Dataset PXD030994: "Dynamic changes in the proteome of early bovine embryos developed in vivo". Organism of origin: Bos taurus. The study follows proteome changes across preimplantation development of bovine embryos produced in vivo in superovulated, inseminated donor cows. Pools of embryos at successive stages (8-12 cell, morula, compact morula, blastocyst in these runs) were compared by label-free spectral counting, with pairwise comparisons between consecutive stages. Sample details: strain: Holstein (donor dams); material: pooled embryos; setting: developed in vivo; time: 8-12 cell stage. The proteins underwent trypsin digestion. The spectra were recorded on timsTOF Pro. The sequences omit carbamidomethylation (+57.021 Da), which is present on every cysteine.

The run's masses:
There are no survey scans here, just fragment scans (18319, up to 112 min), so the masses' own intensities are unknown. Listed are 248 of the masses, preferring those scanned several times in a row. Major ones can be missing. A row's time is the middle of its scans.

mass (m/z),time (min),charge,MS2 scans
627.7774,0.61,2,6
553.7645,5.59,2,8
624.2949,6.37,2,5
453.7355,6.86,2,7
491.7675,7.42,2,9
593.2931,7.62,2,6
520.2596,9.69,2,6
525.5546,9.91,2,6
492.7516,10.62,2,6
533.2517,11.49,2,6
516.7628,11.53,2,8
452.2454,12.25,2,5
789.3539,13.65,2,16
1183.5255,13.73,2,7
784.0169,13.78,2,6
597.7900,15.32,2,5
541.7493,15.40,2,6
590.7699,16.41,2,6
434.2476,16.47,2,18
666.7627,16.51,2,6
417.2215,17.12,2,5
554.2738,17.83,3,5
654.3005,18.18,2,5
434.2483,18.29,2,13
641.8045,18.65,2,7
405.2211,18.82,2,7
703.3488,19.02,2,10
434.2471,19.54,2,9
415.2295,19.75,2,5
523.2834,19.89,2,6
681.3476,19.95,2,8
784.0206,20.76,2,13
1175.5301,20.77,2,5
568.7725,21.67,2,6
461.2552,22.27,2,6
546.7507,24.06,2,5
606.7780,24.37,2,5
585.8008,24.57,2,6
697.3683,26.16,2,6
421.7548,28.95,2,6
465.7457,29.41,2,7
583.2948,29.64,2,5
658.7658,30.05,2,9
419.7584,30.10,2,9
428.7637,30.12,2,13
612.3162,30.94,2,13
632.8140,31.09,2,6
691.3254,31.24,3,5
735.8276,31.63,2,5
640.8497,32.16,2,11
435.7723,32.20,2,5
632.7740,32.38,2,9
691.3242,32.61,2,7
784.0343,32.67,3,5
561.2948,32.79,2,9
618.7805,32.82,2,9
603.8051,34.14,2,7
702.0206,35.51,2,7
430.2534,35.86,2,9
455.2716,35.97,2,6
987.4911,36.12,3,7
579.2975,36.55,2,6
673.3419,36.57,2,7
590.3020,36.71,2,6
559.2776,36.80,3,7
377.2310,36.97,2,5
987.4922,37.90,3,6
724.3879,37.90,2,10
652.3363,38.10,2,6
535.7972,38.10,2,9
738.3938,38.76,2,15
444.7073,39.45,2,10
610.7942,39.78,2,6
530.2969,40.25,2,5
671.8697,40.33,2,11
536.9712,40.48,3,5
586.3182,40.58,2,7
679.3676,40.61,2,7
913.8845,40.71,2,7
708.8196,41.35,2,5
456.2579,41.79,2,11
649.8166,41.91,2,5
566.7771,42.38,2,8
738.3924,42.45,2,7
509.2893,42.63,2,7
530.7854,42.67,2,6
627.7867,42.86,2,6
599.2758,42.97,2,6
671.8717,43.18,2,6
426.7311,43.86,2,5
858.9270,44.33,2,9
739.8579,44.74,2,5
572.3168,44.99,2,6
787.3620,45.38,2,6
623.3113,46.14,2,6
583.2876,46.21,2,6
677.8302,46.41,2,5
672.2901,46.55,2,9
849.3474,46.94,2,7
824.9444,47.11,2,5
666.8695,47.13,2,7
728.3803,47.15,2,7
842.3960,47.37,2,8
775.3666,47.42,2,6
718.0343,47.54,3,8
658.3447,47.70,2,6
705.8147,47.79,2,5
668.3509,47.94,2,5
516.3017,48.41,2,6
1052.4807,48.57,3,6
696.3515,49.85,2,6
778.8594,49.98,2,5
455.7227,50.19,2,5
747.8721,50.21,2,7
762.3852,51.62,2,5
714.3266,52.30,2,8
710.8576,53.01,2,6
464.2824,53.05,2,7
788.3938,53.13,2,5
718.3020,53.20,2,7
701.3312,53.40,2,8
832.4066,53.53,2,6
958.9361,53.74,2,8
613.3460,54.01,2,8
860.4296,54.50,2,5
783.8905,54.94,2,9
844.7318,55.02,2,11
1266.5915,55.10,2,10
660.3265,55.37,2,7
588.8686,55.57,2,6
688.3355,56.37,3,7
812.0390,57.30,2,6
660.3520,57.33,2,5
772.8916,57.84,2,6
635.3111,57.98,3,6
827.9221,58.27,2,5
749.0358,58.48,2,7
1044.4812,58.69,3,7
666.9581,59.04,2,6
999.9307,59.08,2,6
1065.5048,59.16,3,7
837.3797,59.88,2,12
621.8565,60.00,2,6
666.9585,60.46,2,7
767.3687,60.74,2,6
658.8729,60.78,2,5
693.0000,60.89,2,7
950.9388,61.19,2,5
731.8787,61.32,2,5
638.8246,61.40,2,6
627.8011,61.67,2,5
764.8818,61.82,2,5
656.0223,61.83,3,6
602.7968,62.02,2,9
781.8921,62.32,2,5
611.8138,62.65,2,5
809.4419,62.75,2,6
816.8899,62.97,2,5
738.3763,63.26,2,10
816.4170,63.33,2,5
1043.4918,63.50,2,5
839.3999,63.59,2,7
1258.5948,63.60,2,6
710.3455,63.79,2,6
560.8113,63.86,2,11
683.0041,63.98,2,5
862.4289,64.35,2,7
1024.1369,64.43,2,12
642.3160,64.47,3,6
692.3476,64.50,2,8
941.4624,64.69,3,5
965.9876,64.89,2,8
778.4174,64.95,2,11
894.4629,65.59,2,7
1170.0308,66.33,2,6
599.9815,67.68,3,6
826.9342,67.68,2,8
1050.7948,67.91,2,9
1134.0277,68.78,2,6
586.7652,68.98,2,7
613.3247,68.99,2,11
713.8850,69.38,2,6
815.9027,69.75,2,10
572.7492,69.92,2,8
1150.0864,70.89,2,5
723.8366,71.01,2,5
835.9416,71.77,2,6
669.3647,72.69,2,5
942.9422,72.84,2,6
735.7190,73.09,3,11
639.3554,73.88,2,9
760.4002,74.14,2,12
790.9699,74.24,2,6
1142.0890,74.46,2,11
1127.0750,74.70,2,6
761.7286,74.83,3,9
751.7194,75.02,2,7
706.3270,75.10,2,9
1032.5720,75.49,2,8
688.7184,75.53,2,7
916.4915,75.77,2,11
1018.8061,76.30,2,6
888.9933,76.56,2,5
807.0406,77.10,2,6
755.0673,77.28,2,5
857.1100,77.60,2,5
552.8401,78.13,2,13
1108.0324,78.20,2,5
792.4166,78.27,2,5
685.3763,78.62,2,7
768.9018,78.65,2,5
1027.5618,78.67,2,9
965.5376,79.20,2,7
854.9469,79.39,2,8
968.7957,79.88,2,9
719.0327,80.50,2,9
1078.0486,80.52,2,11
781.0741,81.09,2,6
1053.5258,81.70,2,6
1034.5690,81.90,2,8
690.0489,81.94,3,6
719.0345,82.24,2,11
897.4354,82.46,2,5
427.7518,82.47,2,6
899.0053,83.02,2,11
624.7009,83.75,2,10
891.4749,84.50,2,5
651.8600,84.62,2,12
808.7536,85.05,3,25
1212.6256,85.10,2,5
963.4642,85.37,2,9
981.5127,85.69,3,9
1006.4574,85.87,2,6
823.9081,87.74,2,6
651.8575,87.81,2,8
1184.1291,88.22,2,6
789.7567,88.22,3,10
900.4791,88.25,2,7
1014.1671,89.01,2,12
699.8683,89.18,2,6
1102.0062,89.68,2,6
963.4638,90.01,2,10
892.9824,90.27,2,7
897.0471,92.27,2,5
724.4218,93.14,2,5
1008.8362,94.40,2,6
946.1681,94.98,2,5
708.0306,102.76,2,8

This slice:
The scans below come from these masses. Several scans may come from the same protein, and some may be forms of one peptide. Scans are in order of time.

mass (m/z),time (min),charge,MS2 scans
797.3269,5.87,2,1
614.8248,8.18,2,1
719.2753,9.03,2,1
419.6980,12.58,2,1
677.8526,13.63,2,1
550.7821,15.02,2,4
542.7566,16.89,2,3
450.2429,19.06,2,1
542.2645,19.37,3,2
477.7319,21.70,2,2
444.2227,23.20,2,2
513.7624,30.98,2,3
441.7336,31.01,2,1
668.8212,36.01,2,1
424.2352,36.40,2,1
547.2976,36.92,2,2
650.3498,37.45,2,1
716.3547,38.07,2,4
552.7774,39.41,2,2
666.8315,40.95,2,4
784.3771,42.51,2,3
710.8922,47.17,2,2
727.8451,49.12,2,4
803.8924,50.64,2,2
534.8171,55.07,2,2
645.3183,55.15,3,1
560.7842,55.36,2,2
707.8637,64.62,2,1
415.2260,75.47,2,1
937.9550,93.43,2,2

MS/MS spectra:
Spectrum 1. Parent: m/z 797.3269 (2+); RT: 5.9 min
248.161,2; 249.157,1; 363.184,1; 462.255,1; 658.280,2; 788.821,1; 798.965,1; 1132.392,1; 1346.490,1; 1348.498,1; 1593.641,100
Proposed sequence: RAAEDDEDDDVDTK (0.90)
Assignments: 248.16 y2 +TK, 363.18 y3 +D, 462.26 y4 +V, 658.28 b6, 1132.39 b10, 1346.49 b12 +VD, 1348.50 y12-H2O, 788.82 prec-NH3++, 1593.64 prec

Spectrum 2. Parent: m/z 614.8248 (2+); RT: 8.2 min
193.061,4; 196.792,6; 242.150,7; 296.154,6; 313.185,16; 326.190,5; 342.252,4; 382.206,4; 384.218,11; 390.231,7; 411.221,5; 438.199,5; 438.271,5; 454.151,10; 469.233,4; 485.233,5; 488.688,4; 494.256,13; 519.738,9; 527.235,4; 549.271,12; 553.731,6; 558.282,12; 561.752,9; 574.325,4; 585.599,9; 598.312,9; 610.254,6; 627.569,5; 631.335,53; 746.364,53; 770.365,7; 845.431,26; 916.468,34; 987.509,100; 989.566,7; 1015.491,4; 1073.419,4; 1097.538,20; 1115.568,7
Proposed sequence: LQAAVDGPSDKK (0.99)
Assignments: 390.23 y3 +DKK, 574.33 y5 +PS, 631.34 y6 +G, 746.36 y7 +D, 845.43 y8 +V, 916.47 y9 +A, 987.51 y10 +A, 494.26 y10++, 1115.57 y11 +Q, 558.28 y11++, 242.15 b2 +LQ, 313.19 b3 +A, 384.22 b4 +A, 598.31 b6 +VD, 1097.54 y11-H2O, 549.27 y11-H2O++, 296.15 b3-NH3

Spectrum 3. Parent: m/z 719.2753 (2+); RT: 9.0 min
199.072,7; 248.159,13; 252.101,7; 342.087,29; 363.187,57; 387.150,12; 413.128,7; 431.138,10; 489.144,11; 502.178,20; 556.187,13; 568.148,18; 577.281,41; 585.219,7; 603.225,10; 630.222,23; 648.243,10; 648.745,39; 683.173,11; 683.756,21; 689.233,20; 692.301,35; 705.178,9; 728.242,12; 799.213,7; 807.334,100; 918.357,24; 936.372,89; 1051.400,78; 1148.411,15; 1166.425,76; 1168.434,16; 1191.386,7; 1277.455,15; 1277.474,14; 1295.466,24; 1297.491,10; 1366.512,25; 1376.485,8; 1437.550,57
Compared with scan 1, this peptide measures about 156.10 Da lighter. Shared peaks include scan 1's y2 and y3. Shifted by that mass: scan 1's b6 to 502.18 (b5 here).
Proposed sequence: AAEDDEDDDVDTK (0.99)
Assignments: 248.16 y2 +TK, 363.19 y3 +D, 577.28 y5 +DV, 692.30 y6 +D, 807.33 y7 +D, 936.37 y8 +E, 1051.40 y9 +D, 1166.43 y10 +D, 1295.47 y11 +E, 648.24 y11++, 1366.51 y12 +A, 683.76 y12++, 387.15 b4, 502.18 b5 +D, 918.36 y8-H2O, 1148.41 y10-H2O, 1277.47 y11-H2O, 728.24 b7-H2O, 1437.55 prec, 431.14 int AEDD, 489.14 int EDDE

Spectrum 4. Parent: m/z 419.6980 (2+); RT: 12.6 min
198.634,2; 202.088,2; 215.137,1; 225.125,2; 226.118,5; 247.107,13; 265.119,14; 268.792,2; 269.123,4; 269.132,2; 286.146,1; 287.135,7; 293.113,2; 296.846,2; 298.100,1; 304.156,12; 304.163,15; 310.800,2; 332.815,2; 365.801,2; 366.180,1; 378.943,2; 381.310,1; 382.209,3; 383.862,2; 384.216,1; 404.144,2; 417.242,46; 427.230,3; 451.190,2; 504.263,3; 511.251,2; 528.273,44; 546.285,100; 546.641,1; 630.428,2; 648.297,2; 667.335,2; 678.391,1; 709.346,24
Proposed sequence: no confident match

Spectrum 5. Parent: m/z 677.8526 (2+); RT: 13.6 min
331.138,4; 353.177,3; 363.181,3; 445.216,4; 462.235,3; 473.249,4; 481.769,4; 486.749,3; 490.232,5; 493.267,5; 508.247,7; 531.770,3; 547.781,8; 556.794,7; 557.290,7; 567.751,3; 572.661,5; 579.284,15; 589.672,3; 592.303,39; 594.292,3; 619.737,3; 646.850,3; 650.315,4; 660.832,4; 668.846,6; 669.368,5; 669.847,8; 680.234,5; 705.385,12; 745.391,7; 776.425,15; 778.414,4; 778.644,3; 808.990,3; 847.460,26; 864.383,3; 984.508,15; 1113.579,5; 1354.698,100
Proposed sequence: ELQHAALGSTATR (0.99)
Assignments: 592.30 y6, 705.39 y7 +L, 776.43 y8 +A, 847.46 y9 +A, 984.51 y10 +H, 556.79 y11++ +Q, 508.25 b4, 579.28 b5 +A, 650.32 b6 +A, 547.78 y11-H2O++, 353.18 b3-H2O, 490.23 b4-H2O, 745.39 b7-H2O, 531.77 b11-NH3++, 668.85 prec-H2O++, 1354.70 prec

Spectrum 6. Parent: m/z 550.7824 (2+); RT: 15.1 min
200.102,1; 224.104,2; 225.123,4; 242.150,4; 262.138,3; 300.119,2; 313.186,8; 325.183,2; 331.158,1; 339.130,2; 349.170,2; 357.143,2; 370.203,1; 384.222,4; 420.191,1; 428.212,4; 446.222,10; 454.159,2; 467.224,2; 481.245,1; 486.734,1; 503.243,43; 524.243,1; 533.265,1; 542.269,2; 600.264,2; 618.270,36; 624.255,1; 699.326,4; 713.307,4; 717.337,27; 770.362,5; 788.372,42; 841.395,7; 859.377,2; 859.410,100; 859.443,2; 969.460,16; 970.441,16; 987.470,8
Relative to scan 2, this peptide measures about 128.08 Da lighter. Shared peaks include that scan's b2, b3 and b4. Moved by the same mass: that scan's y6 to 503.24 (y5 here), y7 to 618.27 (y6 here), y8 to 717.34 (y7 here), y9 to 788.37 (y8 here), y10 to 859.41 (y9 here).
Proposed sequence: LQAAVDGPSDK (0.99)
Assignments: 262.14 y2 +DK, 349.17 y3 +S, 446.22 y4 +P, 503.24 y5 +G, 618.27 y6 +D, 717.34 y7 +V, 788.37 y8 +A, 859.41 y9 +A, 987.47 y10 +Q, 242.15 b2 +LQ, 313.19 b3 +A, 384.22 b4 +A, 331.16 y3-H2O, 428.21 y4-H2O, 600.26 y6-H2O, 699.33 y7-H2O, 770.36 y8-H2O, 841.40 y9-H2O, 969.46 y10-H2O, 970.44 y10-NH3, 225.12 b2-NH3, 542.27 prec-NH3++, 200.10 int QA, 300.12 int PSD, 370.20 int QAAV

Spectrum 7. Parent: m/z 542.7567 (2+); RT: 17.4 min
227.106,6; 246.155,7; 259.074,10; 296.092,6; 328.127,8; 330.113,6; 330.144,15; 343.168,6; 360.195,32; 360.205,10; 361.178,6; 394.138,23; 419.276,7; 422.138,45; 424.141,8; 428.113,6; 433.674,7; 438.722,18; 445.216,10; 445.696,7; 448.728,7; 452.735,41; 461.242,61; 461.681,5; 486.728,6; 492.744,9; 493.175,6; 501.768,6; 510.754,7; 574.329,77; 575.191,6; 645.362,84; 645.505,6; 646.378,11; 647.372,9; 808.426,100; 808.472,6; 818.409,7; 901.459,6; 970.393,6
Proposed sequence: EM(ox)YALTQGR (0.99)
Assignments: 360.20 y3 +QGR, 461.24 y4 +T, 574.33 y5 +L, 645.36 y6 +A, 808.43 y7 +Y, 343.17 y3-NH3, 259.07 b2-H2O, 422.14 b3-H2O, 493.18 b4-H2O, 510.75 prec-CH4SO++

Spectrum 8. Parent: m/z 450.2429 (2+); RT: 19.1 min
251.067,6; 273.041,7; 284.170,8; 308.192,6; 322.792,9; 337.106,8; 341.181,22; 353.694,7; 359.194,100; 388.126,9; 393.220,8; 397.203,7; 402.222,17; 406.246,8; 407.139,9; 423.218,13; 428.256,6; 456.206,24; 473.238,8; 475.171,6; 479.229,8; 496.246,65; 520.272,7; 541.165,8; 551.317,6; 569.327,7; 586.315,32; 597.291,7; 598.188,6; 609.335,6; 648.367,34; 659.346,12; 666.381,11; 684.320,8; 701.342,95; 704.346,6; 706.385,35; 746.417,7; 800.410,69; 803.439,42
Proposed sequence: VVDLNPDK (0.99)
Assignments: 359.19 y3 +PDK, 473.24 y4 +N, 586.32 y5 +L, 701.34 y6 +D, 800.41 y7 +V, 341.18 y3-H2O, 456.21 y4-NH3, 684.32 y6-NH3

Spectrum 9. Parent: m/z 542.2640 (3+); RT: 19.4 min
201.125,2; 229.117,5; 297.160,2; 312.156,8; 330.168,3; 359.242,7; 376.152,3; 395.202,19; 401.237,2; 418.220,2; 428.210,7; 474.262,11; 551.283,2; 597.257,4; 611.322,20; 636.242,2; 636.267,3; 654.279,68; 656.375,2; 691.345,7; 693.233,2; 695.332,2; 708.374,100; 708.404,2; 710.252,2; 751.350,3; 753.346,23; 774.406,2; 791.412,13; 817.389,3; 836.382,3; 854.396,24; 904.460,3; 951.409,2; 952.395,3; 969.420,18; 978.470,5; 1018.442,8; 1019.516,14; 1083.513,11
Proposed sequence: no confident match

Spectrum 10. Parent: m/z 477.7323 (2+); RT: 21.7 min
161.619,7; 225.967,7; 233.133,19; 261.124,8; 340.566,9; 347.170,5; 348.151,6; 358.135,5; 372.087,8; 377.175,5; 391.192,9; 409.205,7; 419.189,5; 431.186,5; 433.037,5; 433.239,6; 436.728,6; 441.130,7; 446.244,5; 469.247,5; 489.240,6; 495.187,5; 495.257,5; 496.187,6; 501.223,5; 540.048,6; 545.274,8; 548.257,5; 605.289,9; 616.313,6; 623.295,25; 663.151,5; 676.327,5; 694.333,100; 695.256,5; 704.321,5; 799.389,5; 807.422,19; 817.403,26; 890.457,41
Proposed sequence: M(ox)IAEFAEK (0.90)
Assignments: 623.30 y5, 694.33 y6 +A, 807.42 y7 +I, 261.12 b2 +M(ox)I, 605.29 y5-H2O, 676.33 y6-H2O, 233.13 a2

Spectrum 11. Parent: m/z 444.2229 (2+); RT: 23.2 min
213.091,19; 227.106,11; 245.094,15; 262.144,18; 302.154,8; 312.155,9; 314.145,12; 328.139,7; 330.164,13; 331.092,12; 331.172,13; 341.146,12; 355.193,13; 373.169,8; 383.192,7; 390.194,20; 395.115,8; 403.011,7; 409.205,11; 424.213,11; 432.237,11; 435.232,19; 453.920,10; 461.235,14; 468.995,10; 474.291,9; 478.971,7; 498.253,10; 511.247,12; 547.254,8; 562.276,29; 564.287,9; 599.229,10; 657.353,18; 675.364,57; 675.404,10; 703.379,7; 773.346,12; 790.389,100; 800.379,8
Proposed sequence: PDLTAQDK (0.99)
Assignments: 262.14 y2 +DK, 390.19 y3 +Q, 461.24 y4 +A, 562.28 y5 +T, 675.36 y6 +L, 790.39 y7 +D, 213.09 b2 +PD, 498.25 b5 +LTA, 373.17 y3-NH3, 657.35 y6-H2O, 409.21 b4-H2O, 312.16 int DLT-H2O, 330.16 int DLT

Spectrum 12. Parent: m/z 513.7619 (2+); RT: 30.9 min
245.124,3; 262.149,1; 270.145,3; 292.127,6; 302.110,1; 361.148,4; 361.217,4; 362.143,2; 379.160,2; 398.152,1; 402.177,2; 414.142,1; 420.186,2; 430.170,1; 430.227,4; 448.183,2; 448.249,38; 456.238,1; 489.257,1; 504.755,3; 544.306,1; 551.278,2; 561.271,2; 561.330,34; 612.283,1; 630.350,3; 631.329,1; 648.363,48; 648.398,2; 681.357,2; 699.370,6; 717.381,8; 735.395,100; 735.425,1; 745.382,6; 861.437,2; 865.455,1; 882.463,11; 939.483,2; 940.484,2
Proposed sequence: SGFSSISVSR (0.99)
Assignments: 262.15 y2 +SR, 361.22 y3 +V, 448.25 y4 +S, 561.33 y5 +I, 648.36 y6 +S, 735.40 y7 +S, 882.46 y8 +F, 939.48 y9 +G, 292.13 b3 +SGF, 379.16 b4 +S, 245.12 y2-NH3, 544.31 y5-NH3, 630.35 y6-H2O, 717.38 y7-H2O, 361.15 b4-H2O, 448.18 b5-H2O, 504.76 prec-H2O++, 940.48 y9 13C

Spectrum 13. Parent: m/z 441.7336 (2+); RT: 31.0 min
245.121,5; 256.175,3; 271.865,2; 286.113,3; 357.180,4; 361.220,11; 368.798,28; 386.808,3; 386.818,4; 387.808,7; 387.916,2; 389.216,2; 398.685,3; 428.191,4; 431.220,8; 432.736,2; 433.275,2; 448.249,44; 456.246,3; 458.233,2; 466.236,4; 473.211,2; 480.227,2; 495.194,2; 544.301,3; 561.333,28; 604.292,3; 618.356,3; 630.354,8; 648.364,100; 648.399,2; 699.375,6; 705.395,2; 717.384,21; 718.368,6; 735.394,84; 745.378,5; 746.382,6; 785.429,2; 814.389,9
Against scan 12, the neutral mass is about 144.06 Da lighter. Recurring here: that scan's y3, y4, y5, y6 and y7.
Proposed sequence: FSSISVSR (0.99)
Assignments: 361.22 y3 +VSR, 448.25 y4 +S, 561.33 y5 +I, 648.36 y6 +S, 735.39 y7 +S, 245.12 y2-NH3, 431.22 y4-NH3, 544.30 y5-NH3, 630.35 y6-H2O, 717.38 y7-H2O, 718.37 y7-NH3

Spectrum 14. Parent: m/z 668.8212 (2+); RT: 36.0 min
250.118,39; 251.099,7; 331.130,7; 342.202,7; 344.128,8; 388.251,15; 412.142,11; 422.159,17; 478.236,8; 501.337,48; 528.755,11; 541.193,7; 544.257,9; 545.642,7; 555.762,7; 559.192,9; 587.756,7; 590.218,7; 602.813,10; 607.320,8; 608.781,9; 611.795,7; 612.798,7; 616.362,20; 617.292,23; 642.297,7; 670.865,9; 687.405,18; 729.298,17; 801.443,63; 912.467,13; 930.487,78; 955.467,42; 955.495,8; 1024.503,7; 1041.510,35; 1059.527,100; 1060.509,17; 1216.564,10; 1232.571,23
Proposed sequence: NYEENADLGLAK (0.99)
Assignments: 388.25 y4, 501.34 y5 +L, 616.36 y6 +D, 687.41 y7 +A, 801.44 y8 +N, 930.49 y9 +E, 1059.53 y10 +E, 611.80 y11++ +Y, 912.47 y9-H2O, 1041.51 y10-H2O, 250.12 a2

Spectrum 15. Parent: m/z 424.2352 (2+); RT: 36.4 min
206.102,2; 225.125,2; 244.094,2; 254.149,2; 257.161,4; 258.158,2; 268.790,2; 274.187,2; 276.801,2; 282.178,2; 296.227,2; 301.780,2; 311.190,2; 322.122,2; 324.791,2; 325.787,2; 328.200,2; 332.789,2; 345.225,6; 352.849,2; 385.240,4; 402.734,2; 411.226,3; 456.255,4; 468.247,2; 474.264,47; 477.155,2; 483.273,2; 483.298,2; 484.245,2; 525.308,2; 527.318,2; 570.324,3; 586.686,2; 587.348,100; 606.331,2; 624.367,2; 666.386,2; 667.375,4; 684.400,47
Proposed sequence: YPLEAVR (0.99)
Assignments: 274.19 y2 +VR, 345.23 y3 +A, 474.26 y4 +E, 587.35 y5 +L, 684.40 y6 +P, 257.16 y2-NH3, 328.20 y3-NH3, 456.26 y4-H2O, 570.32 y5-NH3, 666.39 y6-H2O, 667.38 y6-NH3

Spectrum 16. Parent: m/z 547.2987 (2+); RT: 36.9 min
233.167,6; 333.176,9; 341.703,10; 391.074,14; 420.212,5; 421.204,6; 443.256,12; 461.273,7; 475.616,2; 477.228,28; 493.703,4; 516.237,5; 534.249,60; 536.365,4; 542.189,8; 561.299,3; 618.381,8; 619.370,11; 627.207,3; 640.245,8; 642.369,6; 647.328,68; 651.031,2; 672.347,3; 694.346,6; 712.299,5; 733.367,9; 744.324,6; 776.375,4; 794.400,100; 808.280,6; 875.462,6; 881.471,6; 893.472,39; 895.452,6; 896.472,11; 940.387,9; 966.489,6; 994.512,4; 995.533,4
Proposed sequence: VTVFLGGSEGK (0.99)
Assignments: 333.18 y3 +EGK, 420.21 y4 +S, 477.23 y5 +G, 534.25 y6 +G, 647.33 y7 +L, 794.40 y8 +F, 893.47 y9 +V, 994.51 y10 +T, 516.24 y6-H2O, 875.46 y9-H2O, 461.27 int TVFL

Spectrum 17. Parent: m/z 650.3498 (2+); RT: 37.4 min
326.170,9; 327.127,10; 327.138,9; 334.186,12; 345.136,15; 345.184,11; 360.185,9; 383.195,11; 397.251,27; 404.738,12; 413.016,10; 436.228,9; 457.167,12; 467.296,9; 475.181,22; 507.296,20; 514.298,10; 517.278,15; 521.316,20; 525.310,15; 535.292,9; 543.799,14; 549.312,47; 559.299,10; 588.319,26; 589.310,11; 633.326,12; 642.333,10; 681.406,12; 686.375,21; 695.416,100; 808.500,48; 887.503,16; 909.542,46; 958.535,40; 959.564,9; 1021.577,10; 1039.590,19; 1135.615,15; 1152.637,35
Proposed sequence: FNETIGLQHIK (0.99)
Assignments: 397.25 y3 +HIK, 525.31 y4 +Q, 695.42 y6 +GL, 808.50 y7 +I, 909.54 y8 +T, 1152.64 y10 +NE, 1021.58 y9-NH3, 1135.62 y10-NH3, 475.18 b4-NH3, 327.13 int NET-H2O, 345.14 int NET, 436.23 int GLQH

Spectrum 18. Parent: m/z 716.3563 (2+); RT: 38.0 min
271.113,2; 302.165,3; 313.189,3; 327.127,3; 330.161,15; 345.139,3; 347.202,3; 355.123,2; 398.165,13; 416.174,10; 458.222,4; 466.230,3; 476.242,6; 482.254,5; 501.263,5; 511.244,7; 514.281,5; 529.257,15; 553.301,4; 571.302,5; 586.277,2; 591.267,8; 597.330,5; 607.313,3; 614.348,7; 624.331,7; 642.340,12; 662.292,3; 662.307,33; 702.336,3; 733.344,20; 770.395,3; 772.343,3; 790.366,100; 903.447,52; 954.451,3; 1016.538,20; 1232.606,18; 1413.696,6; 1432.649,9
Proposed sequence: AQSELLGAADEATR (0.99)
Assignments: 347.20 y3 +ATR, 476.24 y4 +E, 591.27 y5 +D, 662.31 y6 +A, 733.34 y7 +A, 790.37 y8 +G, 903.45 y9 +L, 1016.54 y10 +L, 1232.61 y12 +SE, 416.17 b4, 529.26 b5 +L, 642.34 b6 +L, 770.40 b8 +GA, 772.34 y8-H2O, 398.17 b4-H2O, 511.24 b5-H2O, 624.33 b6-H2O, 501.26 a5, 614.35 a6, 327.13 int QSE-H2O, 330.16 int SEL, 345.14 int QSE, 458.22 int QSEL

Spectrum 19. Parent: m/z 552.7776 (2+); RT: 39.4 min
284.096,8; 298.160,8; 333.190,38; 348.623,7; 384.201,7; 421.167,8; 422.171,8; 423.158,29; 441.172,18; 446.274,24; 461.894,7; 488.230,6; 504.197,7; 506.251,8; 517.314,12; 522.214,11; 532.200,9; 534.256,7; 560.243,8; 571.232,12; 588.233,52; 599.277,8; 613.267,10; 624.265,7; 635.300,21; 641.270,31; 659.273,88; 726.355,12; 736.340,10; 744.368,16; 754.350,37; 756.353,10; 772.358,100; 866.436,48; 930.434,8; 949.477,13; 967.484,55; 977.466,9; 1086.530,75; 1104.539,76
Proposed sequence: HTSDFALWK (0.99)
Assignments: 333.19 y2 +WK, 446.27 y3 +L, 517.31 y4 +A, 866.44 y7 +SDF, 967.48 y8 +T, 441.17 b4, 588.23 b5 +F, 659.27 b6 +A, 772.36 b7 +L, 949.48 y8-H2O, 423.16 b4-H2O, 641.27 b6-H2O, 754.35 b7-H2O, 560.24 a5, 744.37 a7, 1104.54 prec, 421.17 int SDFA

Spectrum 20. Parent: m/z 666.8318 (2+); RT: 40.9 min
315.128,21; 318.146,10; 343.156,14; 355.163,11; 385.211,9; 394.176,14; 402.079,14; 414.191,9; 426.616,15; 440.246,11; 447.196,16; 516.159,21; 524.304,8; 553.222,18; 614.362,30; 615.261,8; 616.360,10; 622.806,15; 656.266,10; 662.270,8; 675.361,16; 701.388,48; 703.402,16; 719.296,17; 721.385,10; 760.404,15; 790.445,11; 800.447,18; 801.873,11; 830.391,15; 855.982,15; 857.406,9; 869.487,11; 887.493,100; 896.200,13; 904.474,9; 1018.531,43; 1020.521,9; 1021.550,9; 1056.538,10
Proposed sequence: ANEMSVSPASLAR (0.90)
Assignments: 614.36 y6, 701.39 y7 +S, 800.45 y8 +V, 887.49 y9 +S, 1018.53 y10 +M, 315.13 b3 +ANE, 719.30 b7, 869.49 y9-H2O, 622.81 y12-NH3++, 318.15 int MSV, 440.25 int PASLA

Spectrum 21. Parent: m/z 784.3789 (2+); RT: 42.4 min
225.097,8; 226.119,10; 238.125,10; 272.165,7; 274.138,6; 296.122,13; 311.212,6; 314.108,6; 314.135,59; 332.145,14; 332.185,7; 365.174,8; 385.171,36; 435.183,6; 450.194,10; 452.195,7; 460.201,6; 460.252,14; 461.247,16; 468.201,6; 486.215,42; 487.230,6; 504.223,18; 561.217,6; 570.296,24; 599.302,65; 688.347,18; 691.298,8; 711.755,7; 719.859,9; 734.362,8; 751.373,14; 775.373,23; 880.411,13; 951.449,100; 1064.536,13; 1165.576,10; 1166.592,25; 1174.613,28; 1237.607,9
Proposed sequence: (ac)-STTATIAEYQAQNK (0.99)
Assignments: 460.25 y4, 751.37 y6 +YQ, 880.41 y7 +E, 951.45 y8 +A, 1064.54 y9 +I, 1165.58 y10 +T, 719.86 y13++ +TTA, 332.15 b3 +(ac)-STT, 504.22 b5 +AT, 688.35 b7 +IA, 314.14 b3-H2O, 385.17 b4-H2O, 486.22 b5-H2O, 599.30 b6-H2O, 775.37 prec-H2O++, 274.14 int TTA

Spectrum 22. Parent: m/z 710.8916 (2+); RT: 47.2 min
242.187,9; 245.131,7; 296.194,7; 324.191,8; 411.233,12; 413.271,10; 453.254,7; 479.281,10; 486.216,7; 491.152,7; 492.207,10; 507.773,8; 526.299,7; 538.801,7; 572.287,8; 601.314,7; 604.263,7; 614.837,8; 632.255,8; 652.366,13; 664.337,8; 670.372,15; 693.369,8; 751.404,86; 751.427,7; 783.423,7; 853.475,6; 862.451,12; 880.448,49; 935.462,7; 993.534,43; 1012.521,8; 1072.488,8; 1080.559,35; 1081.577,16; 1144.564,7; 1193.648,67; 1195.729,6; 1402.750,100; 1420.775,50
Proposed sequence: QVLSLEPQHELK (0.99)
Assignments: 526.30 y4, 751.40 y6 +PQ, 880.45 y7 +E, 993.53 y8 +L, 1080.56 y9 +S, 1193.65 y10 +L, 670.37 b6, 242.19 y2-H2O, 324.19 b3-NH3, 652.37 b6-H2O, 507.77 b9-H2O++, 1144.56 b10-NH3, 572.29 b10-H2O++, 1420.78 prec, 413.27 int VLSL

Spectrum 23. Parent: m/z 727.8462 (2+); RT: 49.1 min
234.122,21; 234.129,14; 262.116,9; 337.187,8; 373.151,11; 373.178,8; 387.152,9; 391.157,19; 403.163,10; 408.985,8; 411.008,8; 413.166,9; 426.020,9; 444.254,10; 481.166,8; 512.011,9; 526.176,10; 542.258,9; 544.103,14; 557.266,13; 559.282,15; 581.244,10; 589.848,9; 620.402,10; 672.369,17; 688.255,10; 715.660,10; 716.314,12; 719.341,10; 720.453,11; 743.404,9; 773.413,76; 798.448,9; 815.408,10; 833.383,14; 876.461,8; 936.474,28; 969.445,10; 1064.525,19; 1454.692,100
Proposed sequence: NFEQYTLDPATR (0.99)
Assignments: 444.25 y4, 559.28 y5 +D, 672.37 y6 +L, 773.41 y7 +T, 936.47 y8 +Y, 1064.53 y9 +Q, 262.12 b2 +NF, 391.16 b3 +E, 542.26 y5-NH3, 373.15 b3-H2O, 234.12 a2, 719.34 prec-NH3++, 1454.69 prec

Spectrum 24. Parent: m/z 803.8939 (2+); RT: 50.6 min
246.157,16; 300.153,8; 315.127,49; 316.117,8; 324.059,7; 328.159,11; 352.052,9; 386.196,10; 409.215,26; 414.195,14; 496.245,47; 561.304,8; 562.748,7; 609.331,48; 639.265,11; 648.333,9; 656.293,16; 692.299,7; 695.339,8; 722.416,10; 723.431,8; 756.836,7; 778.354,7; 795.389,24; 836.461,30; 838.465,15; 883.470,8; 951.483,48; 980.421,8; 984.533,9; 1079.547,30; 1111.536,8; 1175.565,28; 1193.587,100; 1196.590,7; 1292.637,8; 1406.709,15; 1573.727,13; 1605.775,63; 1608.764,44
Proposed sequence: AENVNQDNLLSYAR (0.99)
Assignments: 246.16 y2 +AR, 409.22 y3 +Y, 496.25 y4 +S, 609.33 y5 +L, 722.42 y6 +L, 836.46 y7 +N, 951.48 y8 +D, 1079.55 y9 +Q, 1193.59 y10 +N, 1292.64 y11 +V, 1406.71 y12 +N, 315.13 b3 +AEN, 414.20 b4 +V, 656.29 b6 +NQ, 1111.54 b10, 1175.57 y10-H2O, 695.34 y12-NH3++, 639.27 b6-NH3, 980.42 b9-H2O, 795.39 prec-NH3++, 328.16 int NVN

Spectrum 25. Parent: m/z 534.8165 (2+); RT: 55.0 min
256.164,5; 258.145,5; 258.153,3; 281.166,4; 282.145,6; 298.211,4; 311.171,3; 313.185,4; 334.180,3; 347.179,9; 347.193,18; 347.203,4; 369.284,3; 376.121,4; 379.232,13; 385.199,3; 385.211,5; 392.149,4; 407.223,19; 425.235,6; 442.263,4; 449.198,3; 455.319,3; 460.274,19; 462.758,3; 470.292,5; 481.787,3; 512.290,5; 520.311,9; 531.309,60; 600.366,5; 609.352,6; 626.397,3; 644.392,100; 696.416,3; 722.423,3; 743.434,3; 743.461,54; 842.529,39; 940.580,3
Proposed sequence: EPVVLALAEK (0.99)
Assignments: 347.19 y3 +AEK, 460.27 y4 +L, 531.31 y5 +A, 644.39 y6 +L, 743.46 y7 +V, 842.53 y8 +V, 470.29 y9++ +P, 425.24 b4, 609.35 b6 +LA, 258.15 y2-H2O, 442.26 y4-H2O, 407.22 b4-H2O, 520.31 b5-H2O, 256.16 int ALA, 298.21 int LAL

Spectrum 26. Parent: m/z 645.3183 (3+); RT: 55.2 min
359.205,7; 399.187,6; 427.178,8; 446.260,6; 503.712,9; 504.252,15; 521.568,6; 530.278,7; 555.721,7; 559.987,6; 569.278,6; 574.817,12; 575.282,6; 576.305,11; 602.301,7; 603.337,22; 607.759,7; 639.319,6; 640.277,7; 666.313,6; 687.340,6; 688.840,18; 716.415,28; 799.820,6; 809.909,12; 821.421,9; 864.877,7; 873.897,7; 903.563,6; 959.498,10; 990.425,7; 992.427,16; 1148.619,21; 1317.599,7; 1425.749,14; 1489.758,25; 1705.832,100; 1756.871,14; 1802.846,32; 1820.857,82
Proposed sequence: LDSELRNM(ox)QDLVEDLK (0.99)
Assignments: 603.34 y5, 716.42 y6 +L, 959.50 y8 +QD, 688.84 y11++ +RNM(ox), 1489.76 y12 +L, 809.91 y13++ +E, 1705.83 y14 +S, 569.28 y14+++, 1820.86 y15 +D, 666.31 b11++, 1756.87 y15-CH4SO, 1802.85 y15-H2O, 427.18 b4-H2O, 639.32 prec-H2O+++

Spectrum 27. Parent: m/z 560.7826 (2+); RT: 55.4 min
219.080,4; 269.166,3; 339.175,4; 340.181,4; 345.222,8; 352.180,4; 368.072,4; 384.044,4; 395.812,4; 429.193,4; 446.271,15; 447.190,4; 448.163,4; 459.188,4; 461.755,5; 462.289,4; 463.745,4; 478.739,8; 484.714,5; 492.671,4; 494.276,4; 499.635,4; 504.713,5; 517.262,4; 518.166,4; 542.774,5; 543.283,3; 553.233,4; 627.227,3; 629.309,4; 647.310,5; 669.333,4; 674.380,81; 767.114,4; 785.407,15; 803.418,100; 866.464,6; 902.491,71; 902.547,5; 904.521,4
Proposed sequence: M(ox)AVERELEK (0.85) or something else (0.15)
Assignments: 674.38 y5, 803.42 y6 +E, 902.49 y7 +V, 219.08 b2 +M(ox)A, 447.19 b4 +VE, 785.41 y6-H2O

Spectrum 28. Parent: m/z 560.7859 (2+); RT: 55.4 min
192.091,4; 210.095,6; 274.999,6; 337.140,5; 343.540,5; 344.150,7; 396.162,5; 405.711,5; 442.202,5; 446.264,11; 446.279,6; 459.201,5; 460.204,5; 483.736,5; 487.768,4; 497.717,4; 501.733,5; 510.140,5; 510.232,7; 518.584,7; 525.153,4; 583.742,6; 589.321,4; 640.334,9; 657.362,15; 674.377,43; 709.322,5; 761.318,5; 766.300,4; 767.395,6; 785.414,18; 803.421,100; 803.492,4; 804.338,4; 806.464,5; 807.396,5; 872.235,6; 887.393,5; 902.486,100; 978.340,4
The same precursor as scan 27 and at about the same time. The peaks in common include that scan's y5, y6 and y7.
Proposed sequence: M(ox)AVERELEK (0.90)
Assignments: 674.38 y5, 803.42 y6 +E, 902.49 y7 +V, 657.36 y5-NH3, 785.41 y6-H2O

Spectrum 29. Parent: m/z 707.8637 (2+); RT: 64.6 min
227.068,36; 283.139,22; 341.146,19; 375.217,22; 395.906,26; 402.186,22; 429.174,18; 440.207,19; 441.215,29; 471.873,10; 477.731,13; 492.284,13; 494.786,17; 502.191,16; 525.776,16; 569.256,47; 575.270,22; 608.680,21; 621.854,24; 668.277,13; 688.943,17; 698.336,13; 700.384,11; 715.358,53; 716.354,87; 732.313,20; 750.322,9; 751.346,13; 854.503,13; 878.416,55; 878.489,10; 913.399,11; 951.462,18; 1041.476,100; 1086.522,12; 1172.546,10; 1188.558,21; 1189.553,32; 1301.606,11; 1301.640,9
Proposed sequence: ILFYYPNEVEK (0.99)
Assignments: 375.22 y3 +VEK, 715.36 y6 +PNE, 878.42 y7 +Y, 1041.48 y8 +Y, 1188.56 y9 +F, 1301.64 y10 +L, 700.38 b5, 698.34 y6-NH3, 341.15 int PNE, 569.26 int PNEVE

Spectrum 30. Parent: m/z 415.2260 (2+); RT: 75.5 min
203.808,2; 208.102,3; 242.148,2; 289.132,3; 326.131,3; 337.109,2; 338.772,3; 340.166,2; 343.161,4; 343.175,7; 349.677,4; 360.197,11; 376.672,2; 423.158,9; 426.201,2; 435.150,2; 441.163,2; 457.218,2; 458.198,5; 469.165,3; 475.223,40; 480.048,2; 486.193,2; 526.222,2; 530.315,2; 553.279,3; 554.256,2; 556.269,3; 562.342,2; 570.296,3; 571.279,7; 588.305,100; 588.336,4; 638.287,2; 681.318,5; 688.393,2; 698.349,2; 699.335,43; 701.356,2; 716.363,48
Proposed sequence: LQLNEGR (0.85) or something else (0.15)
Assignments: 475.22 y4, 588.31 y5 +L, 716.36 y6 +Q, 242.15 b2 +LQ, 343.18 y3-H2O, 457.22 y4-H2O, 458.20 y4-NH3, 570.30 y5-H2O, 571.28 y5-NH3, 698.35 y6-H2O, 699.34 y6-NH3, 349.68 y6-H2O++

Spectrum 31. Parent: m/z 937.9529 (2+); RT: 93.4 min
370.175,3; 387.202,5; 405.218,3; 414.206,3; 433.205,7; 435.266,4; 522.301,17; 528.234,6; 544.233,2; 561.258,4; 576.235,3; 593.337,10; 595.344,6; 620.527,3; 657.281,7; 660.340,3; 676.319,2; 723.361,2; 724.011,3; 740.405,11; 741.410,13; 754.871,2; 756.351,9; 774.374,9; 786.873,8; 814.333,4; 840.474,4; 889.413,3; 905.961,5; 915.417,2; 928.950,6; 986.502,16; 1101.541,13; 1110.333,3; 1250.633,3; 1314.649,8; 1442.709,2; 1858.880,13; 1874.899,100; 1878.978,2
Proposed sequence: FGVEQNVDM(ox)VFASFIR (0.99)
Assignments: 435.27 y3 +FIR, 522.30 y4 +S, 593.34 y5 +A, 740.41 y6 +F, 986.50 y8 +M(ox)V, 1101.54 y9 +D, 1314.65 y11 +NV, 1442.71 y12 +Q, 433.21 b4, 561.26 b5 +Q, 774.37 b7 +NV, 889.41 b8 +D, 544.23 b5-NH3, 756.35 b7-H2O, 905.96 prec-CH4SO++, 928.95 prec-H2O++, 1874.90 prec

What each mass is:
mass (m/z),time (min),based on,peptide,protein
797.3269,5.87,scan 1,RAAEDDEDDDVDTK,PTMA
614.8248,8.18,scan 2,LQAAVDGPSDKK,BCAP31
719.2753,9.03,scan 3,AAEDDEDDDVDTK,PTMA
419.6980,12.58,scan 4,no label,-
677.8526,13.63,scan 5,ELQHAALGSTATR,SCAMP3
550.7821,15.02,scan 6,LQAAVDGPSDK,BCAP31
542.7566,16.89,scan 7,EM(ox)YALTQGR,DHODH
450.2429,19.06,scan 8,VVDLNPDK,SQOR
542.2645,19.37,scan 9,no label,-
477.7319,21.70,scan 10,M(ox)IAEFAEK,ApoN
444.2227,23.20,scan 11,PDLTAQDK,DHODH
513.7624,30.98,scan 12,SGFSSISVSR,"KRT6B of Homo sapiens (or a close relative), a contaminant"
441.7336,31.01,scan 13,FSSISVSR,"KRT6B of Homo sapiens (or a close relative), a contaminant"
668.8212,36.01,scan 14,NYEENADLGLAK,MICAL2
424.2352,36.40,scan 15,YPLEAVR,PKM
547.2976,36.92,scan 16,VTVFLGGSEGK,UHRF2
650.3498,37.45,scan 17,FNETIGLQHIK,PGS1
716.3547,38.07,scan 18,AQSELLGAADEATR,ATP5F1D
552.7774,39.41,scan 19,HTSDFALWK,CARS2
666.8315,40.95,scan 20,ANEMSVSPASLAR,CARS2
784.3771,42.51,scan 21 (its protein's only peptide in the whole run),(ac)-STTATIAEYQAQNK,MOSPD2 (rests on one peptide)
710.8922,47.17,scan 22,QVLSLEPQHELK,VAPB
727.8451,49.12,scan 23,NFEQYTLDPATR,MICAL2
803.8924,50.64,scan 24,AENVNQDNLLSYAR,MICAL2
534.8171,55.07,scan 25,EPVVLALAEK,AKR1A1
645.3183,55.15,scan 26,LDSELRNM(ox)QDLVEDLK,"KRT6B of Homo sapiens (or a close relative), a contaminant"
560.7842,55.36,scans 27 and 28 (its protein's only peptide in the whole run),M(ox)AVERELEK,PPWD1 (rests on one peptide)
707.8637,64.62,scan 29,ILFYYPNEVEK,CCZ1
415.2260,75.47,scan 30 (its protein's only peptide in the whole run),LQLNEGR,NLRP1 (rests on one peptide)
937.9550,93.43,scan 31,FGVEQNVDM(ox)VFASFIR,PKM

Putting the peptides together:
- Scans 1 and 3: 2 peptides of Prothymosin alpha (PTMA, P01252). These scans cover residues 89-102 of its 110 residues.
- Scans 2 and 6: 2 peptides of B-cell receptor-associated protein (BCAP31, Q5E9F1). These scans cover residues 232-243 of its 245 residues.
- Scans 7 and 11: 2 peptides of Dihydroorotate dehydrogenase (quinone), mitochondrial (DHODH, Q5E9W3). These scans cover residues 257-264 and 318-326 of its 395 residues.
- Scans 12, 13 and 26: 3 peptides of Keratin, type II cytoskeletal 6B (KRT6B, P04259, Homo sapiens), a common contaminant. These scans cover residues 31-40 and 235-250 of its 564 residues.
- Scans 14, 23 and 24: 3 peptides of [F-actin]-monooxygenase MICAL2 (MICAL2, F1MF74). These scans cover residues 327-340, 459-470 and 635-646 of its 1865 residues.
- Scans 15 and 31: 2 peptides of Pyruvate kinase (PKM, A0AAA9RXQ2). These scans cover residues 231-246 and 370-376 of its 531 residues.
- Scans 19 and 20: 2 peptides of Cysteine--tRNA ligase, mitochondrial (CARS2, Q2KIF8). These scans cover residues 121-133 and 217-225 of its 555 residues.